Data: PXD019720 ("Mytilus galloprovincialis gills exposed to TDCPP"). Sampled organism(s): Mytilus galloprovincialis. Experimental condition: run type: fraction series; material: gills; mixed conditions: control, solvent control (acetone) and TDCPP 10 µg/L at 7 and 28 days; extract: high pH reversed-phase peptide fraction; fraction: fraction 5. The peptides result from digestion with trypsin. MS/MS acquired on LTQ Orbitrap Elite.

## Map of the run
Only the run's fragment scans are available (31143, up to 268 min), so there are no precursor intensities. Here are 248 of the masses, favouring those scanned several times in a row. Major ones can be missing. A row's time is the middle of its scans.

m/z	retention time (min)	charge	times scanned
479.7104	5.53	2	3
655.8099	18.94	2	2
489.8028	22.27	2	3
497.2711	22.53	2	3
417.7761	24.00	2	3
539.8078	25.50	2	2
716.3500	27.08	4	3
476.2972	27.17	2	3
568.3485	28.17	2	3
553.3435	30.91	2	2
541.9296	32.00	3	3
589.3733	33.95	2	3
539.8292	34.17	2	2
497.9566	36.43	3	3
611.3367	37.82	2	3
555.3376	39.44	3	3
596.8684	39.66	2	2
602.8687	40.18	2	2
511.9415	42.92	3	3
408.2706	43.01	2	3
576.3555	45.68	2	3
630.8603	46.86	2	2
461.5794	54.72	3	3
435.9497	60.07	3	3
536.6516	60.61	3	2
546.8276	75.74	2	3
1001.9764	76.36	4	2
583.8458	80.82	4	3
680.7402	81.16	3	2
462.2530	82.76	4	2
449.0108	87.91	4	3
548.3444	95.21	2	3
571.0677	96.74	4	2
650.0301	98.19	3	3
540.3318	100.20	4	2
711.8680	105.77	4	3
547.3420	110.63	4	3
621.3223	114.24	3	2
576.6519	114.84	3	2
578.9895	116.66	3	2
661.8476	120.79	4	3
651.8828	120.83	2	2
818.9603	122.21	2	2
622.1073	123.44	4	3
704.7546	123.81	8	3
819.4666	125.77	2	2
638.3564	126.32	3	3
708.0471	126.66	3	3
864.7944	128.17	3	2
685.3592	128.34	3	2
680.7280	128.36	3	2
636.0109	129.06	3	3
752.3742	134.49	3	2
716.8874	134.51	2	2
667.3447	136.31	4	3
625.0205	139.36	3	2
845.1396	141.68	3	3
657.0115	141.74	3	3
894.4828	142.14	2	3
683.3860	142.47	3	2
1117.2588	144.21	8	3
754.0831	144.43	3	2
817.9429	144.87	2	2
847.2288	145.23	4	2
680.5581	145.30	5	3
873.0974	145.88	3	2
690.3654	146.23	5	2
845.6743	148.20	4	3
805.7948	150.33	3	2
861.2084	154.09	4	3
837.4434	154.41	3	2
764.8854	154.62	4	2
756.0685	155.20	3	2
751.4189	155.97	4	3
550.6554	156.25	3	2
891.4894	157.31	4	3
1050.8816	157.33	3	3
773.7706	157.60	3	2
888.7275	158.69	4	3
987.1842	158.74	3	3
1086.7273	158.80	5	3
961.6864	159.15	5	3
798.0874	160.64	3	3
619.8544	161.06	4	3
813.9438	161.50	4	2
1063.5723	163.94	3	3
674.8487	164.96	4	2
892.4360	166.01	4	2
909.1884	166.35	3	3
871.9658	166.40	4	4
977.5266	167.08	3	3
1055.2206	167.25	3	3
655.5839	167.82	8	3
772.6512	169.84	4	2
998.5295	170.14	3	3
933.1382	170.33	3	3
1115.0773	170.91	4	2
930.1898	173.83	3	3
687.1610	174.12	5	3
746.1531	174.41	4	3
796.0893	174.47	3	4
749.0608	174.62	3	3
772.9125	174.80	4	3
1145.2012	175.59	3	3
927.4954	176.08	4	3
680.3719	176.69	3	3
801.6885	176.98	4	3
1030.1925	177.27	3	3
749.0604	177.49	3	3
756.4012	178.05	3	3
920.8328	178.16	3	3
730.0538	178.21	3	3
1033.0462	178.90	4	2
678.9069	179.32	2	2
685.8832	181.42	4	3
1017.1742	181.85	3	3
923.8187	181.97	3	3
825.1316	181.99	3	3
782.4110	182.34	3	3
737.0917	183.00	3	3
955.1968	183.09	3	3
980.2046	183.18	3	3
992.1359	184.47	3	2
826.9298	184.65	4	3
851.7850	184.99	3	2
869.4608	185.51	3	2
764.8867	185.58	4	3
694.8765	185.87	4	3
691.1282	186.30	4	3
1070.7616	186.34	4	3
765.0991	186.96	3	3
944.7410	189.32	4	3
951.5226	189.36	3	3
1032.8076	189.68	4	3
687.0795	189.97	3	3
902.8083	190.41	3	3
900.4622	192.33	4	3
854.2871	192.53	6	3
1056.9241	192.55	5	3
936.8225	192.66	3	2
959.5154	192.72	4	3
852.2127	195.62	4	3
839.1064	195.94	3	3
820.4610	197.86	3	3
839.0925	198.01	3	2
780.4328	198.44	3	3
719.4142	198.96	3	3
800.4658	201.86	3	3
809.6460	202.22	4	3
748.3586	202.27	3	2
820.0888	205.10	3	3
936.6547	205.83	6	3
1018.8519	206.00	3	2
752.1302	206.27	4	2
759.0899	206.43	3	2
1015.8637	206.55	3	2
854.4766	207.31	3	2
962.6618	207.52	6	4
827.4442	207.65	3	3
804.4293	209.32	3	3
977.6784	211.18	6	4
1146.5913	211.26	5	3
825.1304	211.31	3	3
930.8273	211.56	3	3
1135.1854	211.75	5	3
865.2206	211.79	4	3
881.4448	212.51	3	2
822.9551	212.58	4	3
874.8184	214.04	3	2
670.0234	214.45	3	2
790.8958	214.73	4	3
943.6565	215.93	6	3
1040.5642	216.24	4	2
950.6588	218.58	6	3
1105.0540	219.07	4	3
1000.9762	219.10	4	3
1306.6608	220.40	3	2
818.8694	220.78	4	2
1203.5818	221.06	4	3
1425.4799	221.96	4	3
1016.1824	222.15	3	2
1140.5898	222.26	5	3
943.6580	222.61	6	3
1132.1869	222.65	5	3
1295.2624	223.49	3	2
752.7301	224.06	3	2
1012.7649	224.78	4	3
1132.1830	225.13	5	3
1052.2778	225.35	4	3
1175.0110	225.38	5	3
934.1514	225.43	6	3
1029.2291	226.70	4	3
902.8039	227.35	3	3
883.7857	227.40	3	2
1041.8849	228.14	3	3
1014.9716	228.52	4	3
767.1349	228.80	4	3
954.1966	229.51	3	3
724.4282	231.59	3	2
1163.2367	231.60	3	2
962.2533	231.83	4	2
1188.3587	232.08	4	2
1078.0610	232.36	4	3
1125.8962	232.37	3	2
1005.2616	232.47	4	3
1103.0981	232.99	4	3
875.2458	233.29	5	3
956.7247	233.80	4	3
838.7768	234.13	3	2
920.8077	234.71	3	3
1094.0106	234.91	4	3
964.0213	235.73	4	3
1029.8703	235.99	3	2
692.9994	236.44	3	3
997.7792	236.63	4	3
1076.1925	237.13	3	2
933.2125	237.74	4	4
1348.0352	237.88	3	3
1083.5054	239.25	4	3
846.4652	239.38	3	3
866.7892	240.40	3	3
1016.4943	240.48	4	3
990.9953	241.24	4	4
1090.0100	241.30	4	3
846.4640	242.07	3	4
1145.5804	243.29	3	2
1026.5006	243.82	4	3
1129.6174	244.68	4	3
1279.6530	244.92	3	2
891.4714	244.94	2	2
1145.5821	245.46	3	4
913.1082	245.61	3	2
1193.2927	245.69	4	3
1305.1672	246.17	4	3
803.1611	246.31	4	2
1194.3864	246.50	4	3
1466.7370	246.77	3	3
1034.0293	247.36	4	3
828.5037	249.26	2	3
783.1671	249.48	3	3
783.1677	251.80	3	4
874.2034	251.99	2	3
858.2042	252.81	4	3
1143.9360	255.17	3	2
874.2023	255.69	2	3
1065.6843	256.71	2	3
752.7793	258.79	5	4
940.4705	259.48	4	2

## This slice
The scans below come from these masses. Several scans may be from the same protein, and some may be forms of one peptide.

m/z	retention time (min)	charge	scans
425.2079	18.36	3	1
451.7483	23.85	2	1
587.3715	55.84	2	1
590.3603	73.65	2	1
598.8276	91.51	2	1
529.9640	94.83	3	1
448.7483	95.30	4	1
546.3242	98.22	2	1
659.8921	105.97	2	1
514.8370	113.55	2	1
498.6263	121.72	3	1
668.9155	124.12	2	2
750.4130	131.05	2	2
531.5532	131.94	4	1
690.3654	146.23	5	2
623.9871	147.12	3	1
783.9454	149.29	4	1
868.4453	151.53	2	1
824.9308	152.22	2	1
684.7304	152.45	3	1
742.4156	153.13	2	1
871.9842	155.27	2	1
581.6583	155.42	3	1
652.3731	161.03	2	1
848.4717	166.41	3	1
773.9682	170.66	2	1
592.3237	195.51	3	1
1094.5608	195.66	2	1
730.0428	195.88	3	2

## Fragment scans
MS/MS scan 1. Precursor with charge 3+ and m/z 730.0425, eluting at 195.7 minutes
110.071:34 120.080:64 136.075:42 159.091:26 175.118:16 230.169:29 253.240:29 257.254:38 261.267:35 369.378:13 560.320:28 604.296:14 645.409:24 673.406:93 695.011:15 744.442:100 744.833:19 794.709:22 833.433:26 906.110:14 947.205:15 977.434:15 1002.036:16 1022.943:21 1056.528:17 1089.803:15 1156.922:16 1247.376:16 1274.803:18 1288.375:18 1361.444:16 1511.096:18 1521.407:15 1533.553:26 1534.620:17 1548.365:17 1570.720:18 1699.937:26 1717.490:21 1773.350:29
Rank 1: (tmt)-SVSGLAFYDWDTTELVR
Confidence: high
Explained peaks:
120.080 → Imm-F
136.075 → Imm-Y
159.091 → Imm-W
175.118 → y1
230.169 → intact tag
560.320 → b4
645.409 → a5
673.406 → b5
744.442 → b6
833.433 → y7

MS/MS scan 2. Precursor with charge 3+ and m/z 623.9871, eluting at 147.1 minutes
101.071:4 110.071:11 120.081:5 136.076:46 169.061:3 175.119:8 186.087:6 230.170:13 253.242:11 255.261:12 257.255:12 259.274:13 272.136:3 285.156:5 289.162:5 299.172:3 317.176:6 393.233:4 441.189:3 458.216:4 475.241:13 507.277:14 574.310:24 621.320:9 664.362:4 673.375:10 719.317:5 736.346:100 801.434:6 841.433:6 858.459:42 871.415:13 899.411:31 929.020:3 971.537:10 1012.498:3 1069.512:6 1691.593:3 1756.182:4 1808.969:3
Rank 1: (tmt)-YNNDYLGQVVWNR
Confidence: very high
Explained peaks:
101.071 → Imm-Q
136.076 → Imm-Y
175.119 → y1
186.087 → internal-GQ
230.170 → intact tag
272.136 → y2-NH3
285.156 → internal-GQV
289.162 → y2
299.172 → internal-LGQ
393.233 → b1
458.216 → y3-NH3
475.241 → y3
507.277 → b2
574.310 → y4
621.320 → b3
673.375 → y5
719.317 → b4-NH3
736.346 → b4
801.434 → y6
841.433 → y7-NH3
858.459 → y7
871.415 → a5
899.411 → b5
971.537 → y8
1012.498 → b6
1069.512 → b7

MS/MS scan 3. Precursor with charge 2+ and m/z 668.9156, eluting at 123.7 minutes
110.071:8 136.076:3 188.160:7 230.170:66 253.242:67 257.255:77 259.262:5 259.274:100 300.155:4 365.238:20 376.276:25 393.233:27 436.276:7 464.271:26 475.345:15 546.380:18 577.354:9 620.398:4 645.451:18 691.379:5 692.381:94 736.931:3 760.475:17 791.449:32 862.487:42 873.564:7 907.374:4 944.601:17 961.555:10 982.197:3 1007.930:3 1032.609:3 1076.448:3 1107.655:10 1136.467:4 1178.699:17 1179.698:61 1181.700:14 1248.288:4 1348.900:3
Rank 1: (tmt)-YALDVAVK(tmt)
Confidence: very high
Explained peaks:
136.076 → Imm-Y
230.170 → intact tag
300.155 → internal-ALD
365.238 → a1
376.276 → y1
393.233 → b1
436.276 → a2
464.271 → b2
475.345 → y2
546.380 → y3
577.354 → b3
645.451 → y4
692.381 → b4
760.475 → y5
791.449 → b5
862.487 → b6
873.564 → y6
944.601 → y7
961.555 → b7

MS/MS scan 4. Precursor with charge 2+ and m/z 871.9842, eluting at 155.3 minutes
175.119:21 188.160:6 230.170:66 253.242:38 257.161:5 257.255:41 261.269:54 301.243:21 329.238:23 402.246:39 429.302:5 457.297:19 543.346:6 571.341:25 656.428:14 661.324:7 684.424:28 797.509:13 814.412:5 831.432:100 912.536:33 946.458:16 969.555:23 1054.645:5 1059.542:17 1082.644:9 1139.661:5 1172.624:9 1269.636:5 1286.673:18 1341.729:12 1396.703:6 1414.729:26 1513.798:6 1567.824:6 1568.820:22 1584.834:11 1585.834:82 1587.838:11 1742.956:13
Rank 1: (tmt)-VQNLLDGLGSDQVR
Confidence: very high
Explained peaks:
175.119 → y1
230.170 → intact tag
257.161 → y2-NH3
301.243 → a1
329.238 → b1
402.246 → y3
429.302 → a2
457.297 → b2
543.346 → a3
571.341 → b3
656.428 → a4
661.324 → y6
684.424 → b4
797.509 → b5
814.412 → y8-NH3
831.432 → y8
912.536 → b6
946.458 → y9
969.555 → b7
1054.645 → a8
1059.542 → y10
1082.644 → b8
1139.661 → b9
1172.624 → y11
1269.636 → y12-NH3
1286.673 → y12
1341.729 → b11
1414.729 → y13
1742.956 → precursor

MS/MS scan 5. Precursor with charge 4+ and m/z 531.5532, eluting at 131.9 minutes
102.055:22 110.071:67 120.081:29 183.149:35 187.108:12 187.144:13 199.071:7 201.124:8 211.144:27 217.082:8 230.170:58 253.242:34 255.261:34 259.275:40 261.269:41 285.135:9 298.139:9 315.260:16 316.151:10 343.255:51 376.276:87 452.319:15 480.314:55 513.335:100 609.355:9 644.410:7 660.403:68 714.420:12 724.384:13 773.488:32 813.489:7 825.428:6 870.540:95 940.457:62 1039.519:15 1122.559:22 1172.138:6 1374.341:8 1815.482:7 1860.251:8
Rank 1: (tmt)-LHEDTDVTIPLFHK(tmt)
Confidence: very high
Explained peaks:
102.055 → Imm-E
110.071 → Imm-H
120.081 → Imm-F
183.149 → internal-IP-CO
199.071 → internal-DT-H2O
201.124 → internal-VT
211.144 → internal-IP
217.082 → internal-DT
230.170 → intact tag
285.135 → internal-FH
298.139 → internal-TDV-H2O
315.260 → a1
316.151 → internal-TDV
343.255 → b1
376.276 → y1
452.319 → a2
480.314 → b2
513.335 → y2
609.355 → b3
660.403 → y3
724.384 → b4
773.488 → y4
825.428 → b5
870.540 → y5
940.457 → b6
1039.519 → b7
1122.559 → b8-H2O

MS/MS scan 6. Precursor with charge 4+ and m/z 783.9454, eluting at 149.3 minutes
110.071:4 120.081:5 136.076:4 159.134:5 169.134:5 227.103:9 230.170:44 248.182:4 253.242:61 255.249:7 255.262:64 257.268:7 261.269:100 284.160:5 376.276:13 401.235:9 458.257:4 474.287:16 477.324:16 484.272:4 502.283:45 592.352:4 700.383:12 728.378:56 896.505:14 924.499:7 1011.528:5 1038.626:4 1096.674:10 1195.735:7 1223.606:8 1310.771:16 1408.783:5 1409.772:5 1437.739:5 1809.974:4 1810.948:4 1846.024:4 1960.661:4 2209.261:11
Rank 1: (tmt)-GNTPEPVSPDELK(tmt)DVFK(tmt)DTK(tmt)
Confidence: very high
Explained peaks:
120.081 → Imm-F
230.170 → intact tag
284.160 → internal-PVS
376.276 → y1
401.235 → b2
474.287 → a3
477.324 → y2
484.272 → b3-H2O
502.283 → b3
592.352 → y3
700.383 → a5
728.378 → b5
896.505 → a7
924.499 → b7
1011.528 → b8
1096.674 → y5
1195.735 → y6
1223.606 → b10
1310.771 → y7
2209.261 → y13

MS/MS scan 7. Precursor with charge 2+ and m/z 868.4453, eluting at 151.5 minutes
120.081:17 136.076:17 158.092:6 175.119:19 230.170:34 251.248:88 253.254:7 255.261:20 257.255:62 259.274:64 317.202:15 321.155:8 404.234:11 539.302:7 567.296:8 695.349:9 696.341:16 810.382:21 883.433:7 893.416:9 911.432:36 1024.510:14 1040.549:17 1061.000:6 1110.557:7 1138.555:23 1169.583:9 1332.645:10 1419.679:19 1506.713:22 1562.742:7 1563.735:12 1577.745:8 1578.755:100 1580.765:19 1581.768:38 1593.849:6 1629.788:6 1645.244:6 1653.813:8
Rank 1: (tmt)-SSYENTLNFLYR
Confidence: very high
Explained peaks:
120.081 → Imm-F
136.076 → Imm-Y
158.092 → y1-NH3
175.119 → y1
230.170 → intact tag
317.202 → b1
321.155 → y2-NH3
404.234 → b2
539.302 → a3
567.296 → b3
695.349 → y5-NH3
696.341 → b4
810.382 → b5
883.433 → a6
893.416 → b6-H2O
911.432 → b6
1024.510 → b7
1040.549 → y8
1110.557 → a8
1138.555 → b8
1169.583 → y9
1332.645 → y10
1419.679 → y11

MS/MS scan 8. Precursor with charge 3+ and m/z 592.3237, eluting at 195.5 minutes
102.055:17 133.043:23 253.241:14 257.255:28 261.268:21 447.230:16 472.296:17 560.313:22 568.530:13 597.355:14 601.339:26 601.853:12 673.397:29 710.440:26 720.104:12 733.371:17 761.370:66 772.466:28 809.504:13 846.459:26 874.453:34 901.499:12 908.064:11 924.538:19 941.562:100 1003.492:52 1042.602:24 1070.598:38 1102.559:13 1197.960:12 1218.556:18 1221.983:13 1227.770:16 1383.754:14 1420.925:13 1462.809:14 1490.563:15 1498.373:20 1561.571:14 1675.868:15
Rank 1: (tmt)-LEEC(cam)LEVLINTGR
Confidence: very high
Explained peaks:
102.055 → Imm-E
133.043 → Imm-C(cam)
447.230 → y4
472.296 → b2
560.313 → y5
601.339 → b3
673.397 → y6
733.371 → a4
761.370 → b4
772.466 → y7
846.459 → a5
874.453 → b5
901.499 → y8
1003.492 → b6
1102.559 → b7

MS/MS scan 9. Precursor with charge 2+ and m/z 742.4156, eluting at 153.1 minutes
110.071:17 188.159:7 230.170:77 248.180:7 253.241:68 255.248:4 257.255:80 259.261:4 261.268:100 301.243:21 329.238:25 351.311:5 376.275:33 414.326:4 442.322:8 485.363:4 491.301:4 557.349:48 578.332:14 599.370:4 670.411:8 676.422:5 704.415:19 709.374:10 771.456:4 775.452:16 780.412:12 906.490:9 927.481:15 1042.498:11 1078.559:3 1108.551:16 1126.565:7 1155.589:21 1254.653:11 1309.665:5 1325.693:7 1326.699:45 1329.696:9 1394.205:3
Rank 1: (tmt)-VLDFAMSDK(tmt)
Confidence: very high
Explained peaks:
230.170 → intact tag
301.243 → a1
329.238 → b1
376.275 → y1
414.326 → a2
442.322 → b2
491.301 → y2
557.349 → b3
578.332 → y3
676.422 → a4
704.415 → b4
709.374 → y4
775.452 → b5
780.412 → y5
906.490 → b6
927.481 → y6
1042.498 → y7
1108.551 → b8
1155.589 → y8

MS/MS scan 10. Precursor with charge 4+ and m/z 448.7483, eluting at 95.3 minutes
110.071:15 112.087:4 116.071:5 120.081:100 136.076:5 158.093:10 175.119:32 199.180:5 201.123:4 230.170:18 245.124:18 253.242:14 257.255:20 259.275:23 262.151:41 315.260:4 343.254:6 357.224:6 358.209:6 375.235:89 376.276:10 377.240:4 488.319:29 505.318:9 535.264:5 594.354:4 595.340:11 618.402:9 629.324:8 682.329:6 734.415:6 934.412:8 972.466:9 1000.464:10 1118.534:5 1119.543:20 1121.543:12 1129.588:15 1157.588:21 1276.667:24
Rank 1: (tmt)-LHDRYEGGFLLSR
Confidence: very high
Explained peaks:
110.071 → Imm-H
112.087 → Imm-R-NH3
120.081 → Imm-F
136.076 → Imm-Y
158.093 → y1-NH3
175.119 → y1
201.123 → internal-LS
230.170 → intact tag
245.124 → y2-NH3
262.151 → y2
315.260 → a1
343.254 → b1
357.224 → y3-H2O
358.209 → y3-NH3
375.235 → y3
488.319 → y4
595.340 → b3
734.415 → b4-NH3
1129.588 → a8
1157.588 → b8

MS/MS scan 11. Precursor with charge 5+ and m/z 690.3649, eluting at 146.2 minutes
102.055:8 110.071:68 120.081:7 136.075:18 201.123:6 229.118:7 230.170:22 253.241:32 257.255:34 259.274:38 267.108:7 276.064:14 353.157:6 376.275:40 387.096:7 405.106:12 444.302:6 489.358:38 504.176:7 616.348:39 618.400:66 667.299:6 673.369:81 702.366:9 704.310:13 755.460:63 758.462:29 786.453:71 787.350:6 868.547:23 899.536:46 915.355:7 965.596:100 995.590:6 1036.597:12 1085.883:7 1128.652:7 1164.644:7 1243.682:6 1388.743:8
Rank 1: (tmt)-TIGDGIIHQSHVDTIVEC(cam)DYPLHELK(tmt)
Confidence: very high
Explained peaks:
102.055 → Imm-E
110.071 → Imm-H
136.075 → Imm-Y
201.123 → internal-VE-CO
229.118 → internal-VE
230.170 → intact tag
267.108 → internal-HE
276.064 → internal-C(cam)D
353.157 → internal-HQS
376.275 → y1
387.096 → internal-EC(cam)D-H2O
405.106 → internal-EC(cam)D
444.302 → b2
489.358 → y2
504.176 → internal-VEC(cam)D
616.348 → b4
618.400 → y3
673.369 → b5
702.366 → y9(2+)
755.460 → y4
758.462 → a6
786.453 → b6
868.547 → y5
899.536 → b7
965.596 → y6
1036.597 → b8
1128.652 → y7
1164.644 → b9
1243.682 → y8
1388.743 → b11

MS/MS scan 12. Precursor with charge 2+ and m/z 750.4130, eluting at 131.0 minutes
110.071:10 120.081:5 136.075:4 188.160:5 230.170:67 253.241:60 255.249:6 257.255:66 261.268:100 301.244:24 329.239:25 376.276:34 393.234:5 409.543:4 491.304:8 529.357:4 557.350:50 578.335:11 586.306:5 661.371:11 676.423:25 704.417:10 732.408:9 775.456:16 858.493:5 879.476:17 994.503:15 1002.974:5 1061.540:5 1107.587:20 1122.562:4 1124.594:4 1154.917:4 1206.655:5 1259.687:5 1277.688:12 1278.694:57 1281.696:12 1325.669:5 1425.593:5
Compared with scan 9, this peptide measures about 15.99 Da heavier. The peaks in common include scan 9's b1, b3, b4, b5, y1, y2 and y3.
Rank 1: (tmt)-VLDFAM(ox)SDK(tmt)
Confidence: very high
Explained peaks:
120.081 → Imm-F
230.170 → intact tag
301.244 → a1
329.239 → b1
376.276 → y1
491.304 → y2
529.357 → a3
557.350 → b3
578.335 → y3
661.371 → y4-CH4SO
676.423 → a4
704.417 → b4
732.408 → y5-CH4SO
775.456 → b5
858.493 → b6-CH4SO
879.476 → y6-CH4SO
994.503 → y7-CH4SO
1107.587 → y8-CH4SO

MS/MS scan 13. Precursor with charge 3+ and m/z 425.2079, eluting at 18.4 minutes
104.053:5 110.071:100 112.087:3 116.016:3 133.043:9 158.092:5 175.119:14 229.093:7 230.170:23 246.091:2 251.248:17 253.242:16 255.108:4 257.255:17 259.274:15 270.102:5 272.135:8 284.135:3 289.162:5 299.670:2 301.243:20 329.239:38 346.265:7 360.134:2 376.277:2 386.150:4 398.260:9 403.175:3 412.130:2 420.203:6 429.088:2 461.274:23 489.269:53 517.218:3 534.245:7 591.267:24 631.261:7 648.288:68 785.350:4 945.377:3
Rank 1: no confident match

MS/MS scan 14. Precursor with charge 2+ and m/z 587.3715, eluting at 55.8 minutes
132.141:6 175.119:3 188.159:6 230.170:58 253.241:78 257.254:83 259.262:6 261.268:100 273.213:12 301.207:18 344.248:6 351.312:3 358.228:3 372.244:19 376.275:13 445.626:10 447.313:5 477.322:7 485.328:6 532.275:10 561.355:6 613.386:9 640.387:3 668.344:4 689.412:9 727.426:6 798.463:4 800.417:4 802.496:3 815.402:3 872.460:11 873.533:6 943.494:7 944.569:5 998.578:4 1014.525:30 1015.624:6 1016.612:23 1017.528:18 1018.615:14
Rank 1: (tmt)-AAIQNAK(tmt)
Confidence: very high
Explained peaks:
230.170 → intact tag
273.213 → a1
301.207 → b1
344.248 → a2
372.244 → b2
376.275 → y1
447.313 → y2
485.328 → b3
561.355 → y3
613.386 → b4
689.412 → y4
727.426 → b5
798.463 → b6
802.496 → y5
873.533 → y6

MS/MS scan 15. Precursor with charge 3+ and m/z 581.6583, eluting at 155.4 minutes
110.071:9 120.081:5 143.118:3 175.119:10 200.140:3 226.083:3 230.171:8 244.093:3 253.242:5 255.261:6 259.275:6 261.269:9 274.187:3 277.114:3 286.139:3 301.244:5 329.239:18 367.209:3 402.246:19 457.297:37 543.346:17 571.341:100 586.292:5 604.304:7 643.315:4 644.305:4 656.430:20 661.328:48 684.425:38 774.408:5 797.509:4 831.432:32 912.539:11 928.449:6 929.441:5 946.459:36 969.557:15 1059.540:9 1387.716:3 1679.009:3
The same neutral mass as scan 4, at another charge and at about the same time. Shared peaks include that scan's b6, b7, y1, y3, y6, y8, y9 and y10.
Rank 1: (tmt)-VQNLLDGLGSDQVR
Confidence: very high
Explained peaks:
175.119 → y1
230.171 → intact tag
244.093 → internal-DQ
274.187 → y2
286.139 → internal-LDG
301.244 → a1
329.239 → b1
402.246 → y3
457.297 → b2
543.346 → a3
571.341 → b3
586.292 → y5-H2O
604.304 → y5
643.315 → y6-H2O
644.305 → y6-NH3
656.430 → a4
661.328 → y6
684.425 → b4
774.408 → y7
797.509 → b5
831.432 → y8
912.539 → b6
928.449 → y9-H2O
929.441 → y9-NH3
946.459 → y9
969.557 → b7
1059.540 → y10

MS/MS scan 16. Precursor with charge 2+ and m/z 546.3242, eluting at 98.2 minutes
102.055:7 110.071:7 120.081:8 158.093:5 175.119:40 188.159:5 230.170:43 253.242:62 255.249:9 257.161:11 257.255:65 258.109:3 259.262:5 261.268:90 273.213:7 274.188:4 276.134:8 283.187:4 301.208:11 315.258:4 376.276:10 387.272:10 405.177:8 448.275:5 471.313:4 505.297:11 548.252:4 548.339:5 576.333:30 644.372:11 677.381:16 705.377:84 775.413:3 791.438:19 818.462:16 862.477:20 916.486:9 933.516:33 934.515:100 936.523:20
Rank 1: (tmt)-AFGAEIVR
Confidence: very high
Explained peaks:
102.055 → Imm-E
120.081 → Imm-F
158.093 → y1-NH3
175.119 → y1
230.170 → intact tag
257.161 → y2-NH3
258.109 → internal-GAE
273.213 → a1
274.188 → y2
276.134 → internal-FGA
301.208 → b1
387.272 → y3
405.177 → internal-FGAE
448.275 → b2
505.297 → b3
548.339 → a4
576.333 → b4
644.372 → y6
677.381 → a5
705.377 → b5
791.438 → y7
818.462 → b6

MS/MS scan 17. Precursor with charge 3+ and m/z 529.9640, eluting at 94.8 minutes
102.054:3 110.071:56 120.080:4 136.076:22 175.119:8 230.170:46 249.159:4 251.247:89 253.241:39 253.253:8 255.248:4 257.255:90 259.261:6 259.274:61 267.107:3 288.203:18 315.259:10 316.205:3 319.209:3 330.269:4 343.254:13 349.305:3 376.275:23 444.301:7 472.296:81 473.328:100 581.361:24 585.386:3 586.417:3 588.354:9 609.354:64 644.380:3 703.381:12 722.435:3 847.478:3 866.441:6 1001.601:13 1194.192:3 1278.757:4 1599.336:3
Rank 1: (tmt)-IEHLYDDPK(tmt)
Confidence: very high
Explained peaks:
102.054 → Imm-E
110.071 → Imm-H
136.076 → Imm-Y
230.170 → intact tag
267.107 → internal-EH
315.259 → a1
343.254 → b1
376.275 → y1
444.301 → a2
472.296 → b2
473.328 → y2
581.361 → a3
588.354 → y3
609.354 → b3
703.381 → y4
722.435 → b4
866.441 → y5

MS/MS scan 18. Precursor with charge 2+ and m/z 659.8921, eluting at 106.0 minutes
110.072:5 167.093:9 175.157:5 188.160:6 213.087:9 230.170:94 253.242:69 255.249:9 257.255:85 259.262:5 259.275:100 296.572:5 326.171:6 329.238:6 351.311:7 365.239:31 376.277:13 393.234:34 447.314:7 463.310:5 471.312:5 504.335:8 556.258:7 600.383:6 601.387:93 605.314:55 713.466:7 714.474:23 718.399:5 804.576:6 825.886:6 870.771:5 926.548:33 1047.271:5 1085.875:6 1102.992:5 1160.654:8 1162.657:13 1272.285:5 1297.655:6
Rank 1: (tmt)-YPDIPGAK(tmt)
Confidence: very high
Explained peaks:
230.170 → intact tag
326.171 → internal-PDI
365.239 → a1
376.277 → y1
393.234 → b1
447.314 → y2
504.335 → y3
601.387 → y4
605.314 → b3
714.474 → y5
718.399 → b4
926.548 → y7

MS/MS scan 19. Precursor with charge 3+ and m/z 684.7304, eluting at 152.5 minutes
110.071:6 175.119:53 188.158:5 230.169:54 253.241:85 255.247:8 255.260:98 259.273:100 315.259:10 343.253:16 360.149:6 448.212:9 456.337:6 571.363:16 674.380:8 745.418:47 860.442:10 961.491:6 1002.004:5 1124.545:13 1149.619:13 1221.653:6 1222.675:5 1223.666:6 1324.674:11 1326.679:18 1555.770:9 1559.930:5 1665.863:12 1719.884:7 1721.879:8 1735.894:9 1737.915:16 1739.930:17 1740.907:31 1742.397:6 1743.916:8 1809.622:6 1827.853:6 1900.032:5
Rank 1: (tmt)-LLDK(tmt)YTDAIIASDR
Confidence: very high
Explained peaks:
175.119 → y1
230.169 → intact tag
315.259 → a1
343.253 → b1
360.149 → y3-NH3
448.212 → y4
456.337 → b2
571.363 → b3
674.380 → y6
745.418 → y7
860.442 → y8
961.491 → y9
1124.545 → y10

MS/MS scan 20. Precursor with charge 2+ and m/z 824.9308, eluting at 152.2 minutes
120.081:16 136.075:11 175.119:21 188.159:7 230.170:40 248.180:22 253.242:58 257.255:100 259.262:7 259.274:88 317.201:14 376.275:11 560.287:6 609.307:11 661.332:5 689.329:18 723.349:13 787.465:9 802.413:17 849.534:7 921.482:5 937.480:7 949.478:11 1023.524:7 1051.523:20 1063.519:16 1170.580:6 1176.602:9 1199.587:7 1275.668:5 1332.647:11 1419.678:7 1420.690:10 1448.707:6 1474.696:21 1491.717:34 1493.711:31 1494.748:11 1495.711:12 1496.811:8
Relative to scan 7, this peptide measures about 87.03 Da lighter. The peaks in common include scan 7's b1, y1 and y10. Shifted by that mass: scan 7's b4 to 609.307 (b3 here), b5 to 723.349 (b4 here), b7 to 937.480 (b6 here), b8 to 1051.523 (b7 here).
Rank 1: (tmt)-SYENTLNFLYR
Confidence: very high
Explained peaks:
120.081 → Imm-F
136.075 → Imm-Y
175.119 → y1
230.170 → intact tag
317.201 → b1
609.307 → b3
723.349 → b4
937.480 → b6
1023.524 → y8-NH3
1051.523 → b7
1332.647 → y10

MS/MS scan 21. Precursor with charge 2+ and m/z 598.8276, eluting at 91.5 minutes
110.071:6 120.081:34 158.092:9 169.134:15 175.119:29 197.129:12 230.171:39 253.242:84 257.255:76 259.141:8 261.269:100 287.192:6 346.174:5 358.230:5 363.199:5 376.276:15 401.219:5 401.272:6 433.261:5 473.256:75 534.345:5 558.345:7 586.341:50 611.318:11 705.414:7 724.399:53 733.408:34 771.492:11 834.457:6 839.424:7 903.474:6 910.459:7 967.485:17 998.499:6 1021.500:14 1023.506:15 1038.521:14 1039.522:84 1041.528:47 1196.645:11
Rank 1: (tmt)-GADIFTSTR
Confidence: very high
Explained peaks:
120.081 → Imm-F
158.092 → y1-NH3
175.119 → y1
230.171 → intact tag
259.141 → y2-NH3
287.192 → b1
346.174 → y3-NH3
358.230 → b2
363.199 → y3
473.256 → b3
558.345 → a4
586.341 → b4
611.318 → y5
705.414 → a5
724.399 → y6
733.408 → b5
834.457 → b6
839.424 → y7
903.474 → b7-H2O
910.459 → y8
1196.645 → precursor

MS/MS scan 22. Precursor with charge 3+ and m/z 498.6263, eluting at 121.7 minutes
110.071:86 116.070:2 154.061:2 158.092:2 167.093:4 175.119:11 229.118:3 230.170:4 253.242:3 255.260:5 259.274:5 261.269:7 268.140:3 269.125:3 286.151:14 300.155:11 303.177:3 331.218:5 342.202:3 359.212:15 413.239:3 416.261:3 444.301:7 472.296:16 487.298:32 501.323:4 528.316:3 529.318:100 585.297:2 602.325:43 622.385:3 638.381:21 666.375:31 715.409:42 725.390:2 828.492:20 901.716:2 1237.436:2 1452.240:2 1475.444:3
Rank 1: (tmt)-EIGHLIDAIQR
Confidence: very high
Explained peaks:
110.071 → Imm-H
158.092 → y1-NH3
175.119 → y1
229.118 → internal-ID
230.170 → intact tag
286.151 → y2-NH3
300.155 → internal-IDA
303.177 → y2
331.218 → a1
342.202 → internal-LID
359.212 → b1
413.239 → internal-LIDA
416.261 → y3
444.301 → a2
472.296 → b2
487.298 → y4
501.323 → a3
529.318 → b3
585.297 → y5-NH3
602.325 → y5
638.381 → a4
666.375 → b4
715.409 → y6
828.492 → y7

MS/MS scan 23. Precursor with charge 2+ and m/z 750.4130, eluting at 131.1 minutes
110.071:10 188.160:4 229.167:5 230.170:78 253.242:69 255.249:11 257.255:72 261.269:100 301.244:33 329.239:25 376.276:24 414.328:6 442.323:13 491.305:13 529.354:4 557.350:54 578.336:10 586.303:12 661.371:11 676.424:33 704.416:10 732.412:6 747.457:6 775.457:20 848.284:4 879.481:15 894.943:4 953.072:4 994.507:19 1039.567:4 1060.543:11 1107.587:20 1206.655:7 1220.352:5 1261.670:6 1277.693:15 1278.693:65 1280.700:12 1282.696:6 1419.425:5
Same precursor as scan 12 and at about the same time. The peaks in common include that scan's b1, b3, b4, b5, y1, y2 and y3.
Rank 1: (tmt)-VLDFAM(ox)SDK(tmt)
Confidence: very high
Explained peaks:
230.170 → intact tag
301.244 → a1
329.239 → b1
376.276 → y1
414.328 → a2
442.323 → b2
491.305 → y2
529.354 → a3
557.350 → b3
578.336 → y3
586.303 → y8(2+)
661.371 → y4-CH4SO
676.424 → a4
704.416 → b4
732.412 → y5-CH4SO
747.457 → a5
775.457 → b5
879.481 → y6-CH4SO
994.507 → y7-CH4SO
1107.587 → y8-CH4SO

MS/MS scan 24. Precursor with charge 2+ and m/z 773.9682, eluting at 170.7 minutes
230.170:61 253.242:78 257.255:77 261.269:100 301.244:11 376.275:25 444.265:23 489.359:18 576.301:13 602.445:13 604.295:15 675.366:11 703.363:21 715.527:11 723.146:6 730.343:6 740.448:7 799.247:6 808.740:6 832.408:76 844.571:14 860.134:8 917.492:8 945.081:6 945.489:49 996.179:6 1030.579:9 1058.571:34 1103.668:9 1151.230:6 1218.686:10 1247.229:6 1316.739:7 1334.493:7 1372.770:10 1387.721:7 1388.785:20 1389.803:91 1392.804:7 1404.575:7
Rank 1: (tmt)-VDC(cam)VELLLK(tmt)
Confidence: very high
Explained peaks:
230.170 → intact tag
301.244 → a1
376.275 → y1
444.265 → b2
489.359 → y2
576.301 → a3
602.445 → y3
604.295 → b3
675.366 → a4
703.363 → b4
715.527 → y4
832.408 → b5
844.571 → y5
917.492 → a6
945.489 → b6
1030.579 → a7
1058.571 → b7
1103.668 → y7
1218.686 → y8

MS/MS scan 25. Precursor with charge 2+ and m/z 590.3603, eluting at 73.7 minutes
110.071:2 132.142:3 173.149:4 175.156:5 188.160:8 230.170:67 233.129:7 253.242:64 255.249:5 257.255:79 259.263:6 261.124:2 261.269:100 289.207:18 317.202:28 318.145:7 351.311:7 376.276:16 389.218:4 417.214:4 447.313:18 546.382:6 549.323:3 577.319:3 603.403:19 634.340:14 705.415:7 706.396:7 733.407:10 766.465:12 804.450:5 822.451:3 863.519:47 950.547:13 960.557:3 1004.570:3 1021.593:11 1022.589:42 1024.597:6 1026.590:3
Rank 1: (tmt)-SPYGVAK(tmt)
Confidence: very high
Explained peaks:
230.170 → intact tag
289.207 → a1
317.202 → b1
318.145 → internal-PYG
376.276 → y1
417.214 → internal-PYGV
447.313 → y2
546.382 → y3
549.323 → a3
577.319 → b3
603.403 → y4
634.340 → b4
705.415 → a5
733.407 → b5
766.465 → y5
804.450 → b6
863.519 → y6

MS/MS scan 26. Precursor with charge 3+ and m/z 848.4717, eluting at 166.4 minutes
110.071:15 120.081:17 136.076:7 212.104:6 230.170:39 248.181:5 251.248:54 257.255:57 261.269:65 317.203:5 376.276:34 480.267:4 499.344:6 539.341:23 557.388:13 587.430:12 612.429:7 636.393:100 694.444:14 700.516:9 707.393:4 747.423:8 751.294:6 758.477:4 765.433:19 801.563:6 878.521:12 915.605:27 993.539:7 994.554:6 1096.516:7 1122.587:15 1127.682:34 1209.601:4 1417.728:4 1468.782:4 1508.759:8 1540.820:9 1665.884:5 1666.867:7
Rank 1: (tmt)-K(tmt)ITNPDFFEDLEPYK(tmt)
Confidence: very high
Explained peaks:
120.081 → Imm-F
136.076 → Imm-Y
212.104 → internal-NP
230.170 → intact tag
376.276 → y1
539.341 → y2
587.430 → b1
636.393 → y3
700.516 → b2
747.423 → y4-H2O
751.294 → internal-PDFFED
765.433 → y4
801.563 → b3
878.521 → y5
915.605 → b4
993.539 → y6
1122.587 → y7
1127.682 → b6
1665.884 → b10

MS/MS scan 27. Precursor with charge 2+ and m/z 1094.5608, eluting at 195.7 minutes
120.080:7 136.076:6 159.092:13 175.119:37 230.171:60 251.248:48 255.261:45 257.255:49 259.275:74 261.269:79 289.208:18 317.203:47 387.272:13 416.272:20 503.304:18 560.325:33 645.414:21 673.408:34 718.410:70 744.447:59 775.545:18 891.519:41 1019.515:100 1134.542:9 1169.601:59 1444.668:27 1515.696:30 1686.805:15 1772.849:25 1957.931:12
Same neutral mass as scan 1, at another charge and at about the same time. Recurring here: scan 1's b4, b5, b6 and y1.
Rank 1: (tmt)-SVSGLAFYDWDTTELVR
Confidence: very high
Explained peaks:
120.080 → Imm-F
136.076 → Imm-Y
159.092 → Imm-W
175.119 → y1
230.171 → intact tag
289.208 → a1
317.203 → b1
387.272 → y3
416.272 → b2
503.304 → b3
560.325 → b4
645.414 → a5
673.408 → b5
718.410 → y6
744.447 → b6
891.519 → b7
1019.515 → y8
1134.542 → y9
1169.601 → b9
1444.668 → y11
1772.849 → y15

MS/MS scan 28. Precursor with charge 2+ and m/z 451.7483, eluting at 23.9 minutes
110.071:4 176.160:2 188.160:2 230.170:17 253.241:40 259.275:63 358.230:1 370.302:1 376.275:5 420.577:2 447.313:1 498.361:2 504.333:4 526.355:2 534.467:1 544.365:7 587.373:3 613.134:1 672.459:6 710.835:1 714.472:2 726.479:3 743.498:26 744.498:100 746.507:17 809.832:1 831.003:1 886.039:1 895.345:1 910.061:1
Rank 1: unidentified

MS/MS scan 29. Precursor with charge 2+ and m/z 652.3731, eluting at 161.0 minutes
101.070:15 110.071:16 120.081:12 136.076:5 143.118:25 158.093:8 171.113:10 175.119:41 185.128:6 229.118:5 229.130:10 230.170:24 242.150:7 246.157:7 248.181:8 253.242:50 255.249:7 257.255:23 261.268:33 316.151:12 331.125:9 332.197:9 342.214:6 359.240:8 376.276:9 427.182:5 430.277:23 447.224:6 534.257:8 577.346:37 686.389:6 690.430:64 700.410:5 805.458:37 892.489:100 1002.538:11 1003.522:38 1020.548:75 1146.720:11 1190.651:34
Rank 1: LGIQSDLFALAR
Confidence: very high
Explained peaks:
101.070 → Imm-Q
120.081 → Imm-F
143.118 → a2
158.093 → y1-NH3
171.113 → b2
175.119 → y1
185.128 → internal-AL
229.118 → internal-DL
229.130 → y2-NH3
242.150 → internal-IQ
246.157 → y2
316.151 → internal-SDL
331.125 → internal-QSD
332.197 → internal-LFA
342.214 → y3-NH3
359.240 → y3
430.277 → y4
447.224 → internal-DLFA
577.346 → y5
690.430 → y6
805.458 → y7
892.489 → y8
1002.538 → y9-H2O
1003.522 → y9-NH3
1020.548 → y9
1190.651 → y11

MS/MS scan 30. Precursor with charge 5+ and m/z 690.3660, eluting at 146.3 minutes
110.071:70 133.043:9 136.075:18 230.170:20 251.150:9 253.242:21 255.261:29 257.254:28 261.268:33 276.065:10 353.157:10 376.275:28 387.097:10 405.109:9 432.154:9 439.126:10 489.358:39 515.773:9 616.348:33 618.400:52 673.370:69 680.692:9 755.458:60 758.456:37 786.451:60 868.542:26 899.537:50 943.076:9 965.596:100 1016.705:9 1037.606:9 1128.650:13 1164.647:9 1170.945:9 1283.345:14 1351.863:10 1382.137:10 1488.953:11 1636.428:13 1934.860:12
Same precursor as scan 11 and at about the same time. Shared peaks include scan 11's b9, y1, y2, y3, y4, y5, y6 and y7.
Rank 1: (tmt)-TIGDGIIHQSHVDTIVEC(cam)DYPLHELK(tmt)
Confidence: high
Explained peaks:
110.071 → Imm-H
133.043 → Imm-C(cam)
136.075 → Imm-Y
230.170 → intact tag
251.150 → internal-IH
276.065 → internal-C(cam)D
353.157 → internal-HQS
376.275 → y1
387.097 → internal-EC(cam)D-H2O
405.109 → internal-EC(cam)D
439.126 → internal-C(cam)DY
489.358 → y2
616.348 → b4
618.400 → y3
673.370 → b5
755.458 → y4
758.456 → a6
786.451 → b6
868.542 → y5
899.537 → b7
965.596 → y6
1128.650 → y7
1164.647 → b9

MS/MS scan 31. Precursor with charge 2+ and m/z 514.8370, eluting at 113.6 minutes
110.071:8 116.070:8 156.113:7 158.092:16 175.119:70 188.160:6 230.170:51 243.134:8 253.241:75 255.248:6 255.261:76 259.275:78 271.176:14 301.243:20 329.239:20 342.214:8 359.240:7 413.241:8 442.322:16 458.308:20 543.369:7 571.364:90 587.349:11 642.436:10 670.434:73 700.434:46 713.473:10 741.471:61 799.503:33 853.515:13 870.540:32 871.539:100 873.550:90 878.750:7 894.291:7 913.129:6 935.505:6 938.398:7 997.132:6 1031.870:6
Rank 1: (tmt)-VLEVAIR
Confidence: very high
Explained peaks:
158.092 → y1-NH3
175.119 → y1
230.170 → intact tag
243.134 → internal-LE
271.176 → y2-NH3
301.243 → a1
329.239 → b1
342.214 → y3-NH3
359.240 → y3
413.241 → internal-LEVA
442.322 → b2
458.308 → y4
543.369 → a3
571.364 → b3
587.349 → y5
642.436 → a4
670.434 → b4
700.434 → y6
713.473 → a5
741.471 → b5

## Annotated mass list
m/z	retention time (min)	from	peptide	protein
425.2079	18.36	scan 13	unlabelled	-
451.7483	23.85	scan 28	unlabelled	-
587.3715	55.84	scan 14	(tmt)-AAIQNAK(tmt)	Acetyl-CoA hydrolase (A0A8B6CDR5)
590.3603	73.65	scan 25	(tmt)-SPYGVAK(tmt)	GDP-mannose 4,6 dehydratase (A0A8B6F978)
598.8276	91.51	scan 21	(tmt)-GADIFTSTR	Uncharacterized protein (A0A8B6FD06)
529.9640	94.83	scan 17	(tmt)-IEHLYDDPK(tmt)	GDP-mannose 4,6 dehydratase (A0A8B6F978)
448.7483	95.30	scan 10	(tmt)-LHDRYEGGFLLSR	Aminopeptidase (A0A8B6D196)
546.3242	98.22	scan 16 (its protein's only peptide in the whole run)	(tmt)-AFGAEIVR	Cystathionine beta-synthase (A0A8B6FZ20) (rests on one peptide)
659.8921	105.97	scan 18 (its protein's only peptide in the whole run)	(tmt)-YPDIPGAK(tmt)	thioredoxin-disulfide reductase (NADPH) (A0A8B6BUY9) (rests on one peptide)
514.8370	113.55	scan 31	(tmt)-VLEVAIR	Uncharacterized protein (A0A8B6FD06)
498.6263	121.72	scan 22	(tmt)-EIGHLIDAIQR	Costars domain-containing protein (A0A8B6CYP4)
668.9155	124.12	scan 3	(tmt)-YALDVAVK(tmt)	Aminopeptidase (A0A8B6D196)
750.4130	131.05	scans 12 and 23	(tmt)-VLDFAM(ox)SDK(tmt)	Aminopeptidase (A0A8B6D196)
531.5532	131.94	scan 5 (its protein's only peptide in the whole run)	(tmt)-LHEDTDVTIPLFHK(tmt)	Uncharacterized protein (A0A8B6H3J0) (rests on one peptide)
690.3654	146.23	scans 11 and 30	(tmt)-TIGDGIIHQSHVDTIVEC(cam)DYPLHELK(tmt)	Acetyl-CoA hydrolase (A0A8B6CDR5)
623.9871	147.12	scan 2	(tmt)-YNNDYLGQVVWNR	Uncharacterized protein (A0A8B6FD06)
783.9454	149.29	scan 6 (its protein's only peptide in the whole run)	(tmt)-GNTPEPVSPDELK(tmt)DVFK(tmt)DTK(tmt)	receptor protein-tyrosine kinase (A0A8B6DH21) (rests on one peptide)
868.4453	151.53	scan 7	(tmt)-SSYENTLNFLYR	Fibrinogen C-terminal domain-containing protein (A0A8B6CPQ5)
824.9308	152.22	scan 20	(tmt)-SYENTLNFLYR	Fibrinogen C-terminal domain-containing protein (A0A8B6CPQ5)
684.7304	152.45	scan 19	(tmt)-LLDK(tmt)YTDAIIASDR	Uncharacterized protein (A0A8B6FD06)
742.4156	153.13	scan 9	(tmt)-VLDFAMSDK(tmt)	Aminopeptidase (A0A8B6D196)
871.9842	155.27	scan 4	(tmt)-VQNLLDGLGSDQVR	Caprin-1 (A0A8B6D5B7)
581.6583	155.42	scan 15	(tmt)-VQNLLDGLGSDQVR	Caprin-1 (A0A8B6D5B7)
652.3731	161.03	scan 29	LGIQSDLFALAR	Aminopeptidase (A0A8B6D196)
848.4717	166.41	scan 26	(tmt)-K(tmt)ITNPDFFEDLEPYK(tmt)	Calnexin (A0A8B6F1Q0)
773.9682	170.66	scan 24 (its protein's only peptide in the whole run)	(tmt)-VDC(cam)VELLLK(tmt)	Serine/threonine-protein phosphatase 6 regulatory ankyrin repeat subunit A (A0A8B6F7G8) (rests on one peptide)
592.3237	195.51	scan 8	(tmt)-LEEC(cam)LEVLINTGR	Beta'-coat protein (A0A8B6CNW7)
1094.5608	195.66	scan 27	(tmt)-SVSGLAFYDWDTTELVR	Beta'-coat protein (A0A8B6CNW7)
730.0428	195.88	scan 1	(tmt)-SVSGLAFYDWDTTELVR	Beta'-coat protein (A0A8B6CNW7)

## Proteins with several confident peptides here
- Scans 1, 8 and 27: 2 peptides of Beta'-coat protein (MGAL_10B047961, A0A8B6CNW7). These scans cover residues 443-459 and 723-735 of its 1488 residues.
- Scans 2, 19, 21 and 31: 4 peptides of Uncharacterized protein (MGAL_10B005399, A0A8B6FD06). These scans cover residues 90-98 and 467-500 of its 596 residues.
- Scans 3, 9, 10, 12, 23 and 29: 4 peptides of Aminopeptidase (MGAL_10B019629, A0A8B6D196). These scans cover residues 307-314, 643-654, 821-829 and 863-875 of its 939 residues.
- Scans 7 and 20: 2 peptides of Fibrinogen C-terminal domain-containing protein (MGAL_10B072322, A0A8B6CPQ5). These scans cover residues 44-55 of its 538 residues.
- Scans 11, 14 and 30: 2 peptides of Acetyl-CoA hydrolase (MGAL_10B076283, A0A8B6CDR5). These scans cover residues 422-428 and 441-466 of its 716 residues.
- Scans 17 and 25: 2 peptides of GDP-mannose 4,6 dehydratase (MGAL_10B025326, A0A8B6F978). These scans cover residues 51-59 and 163-169 of its 298 residues.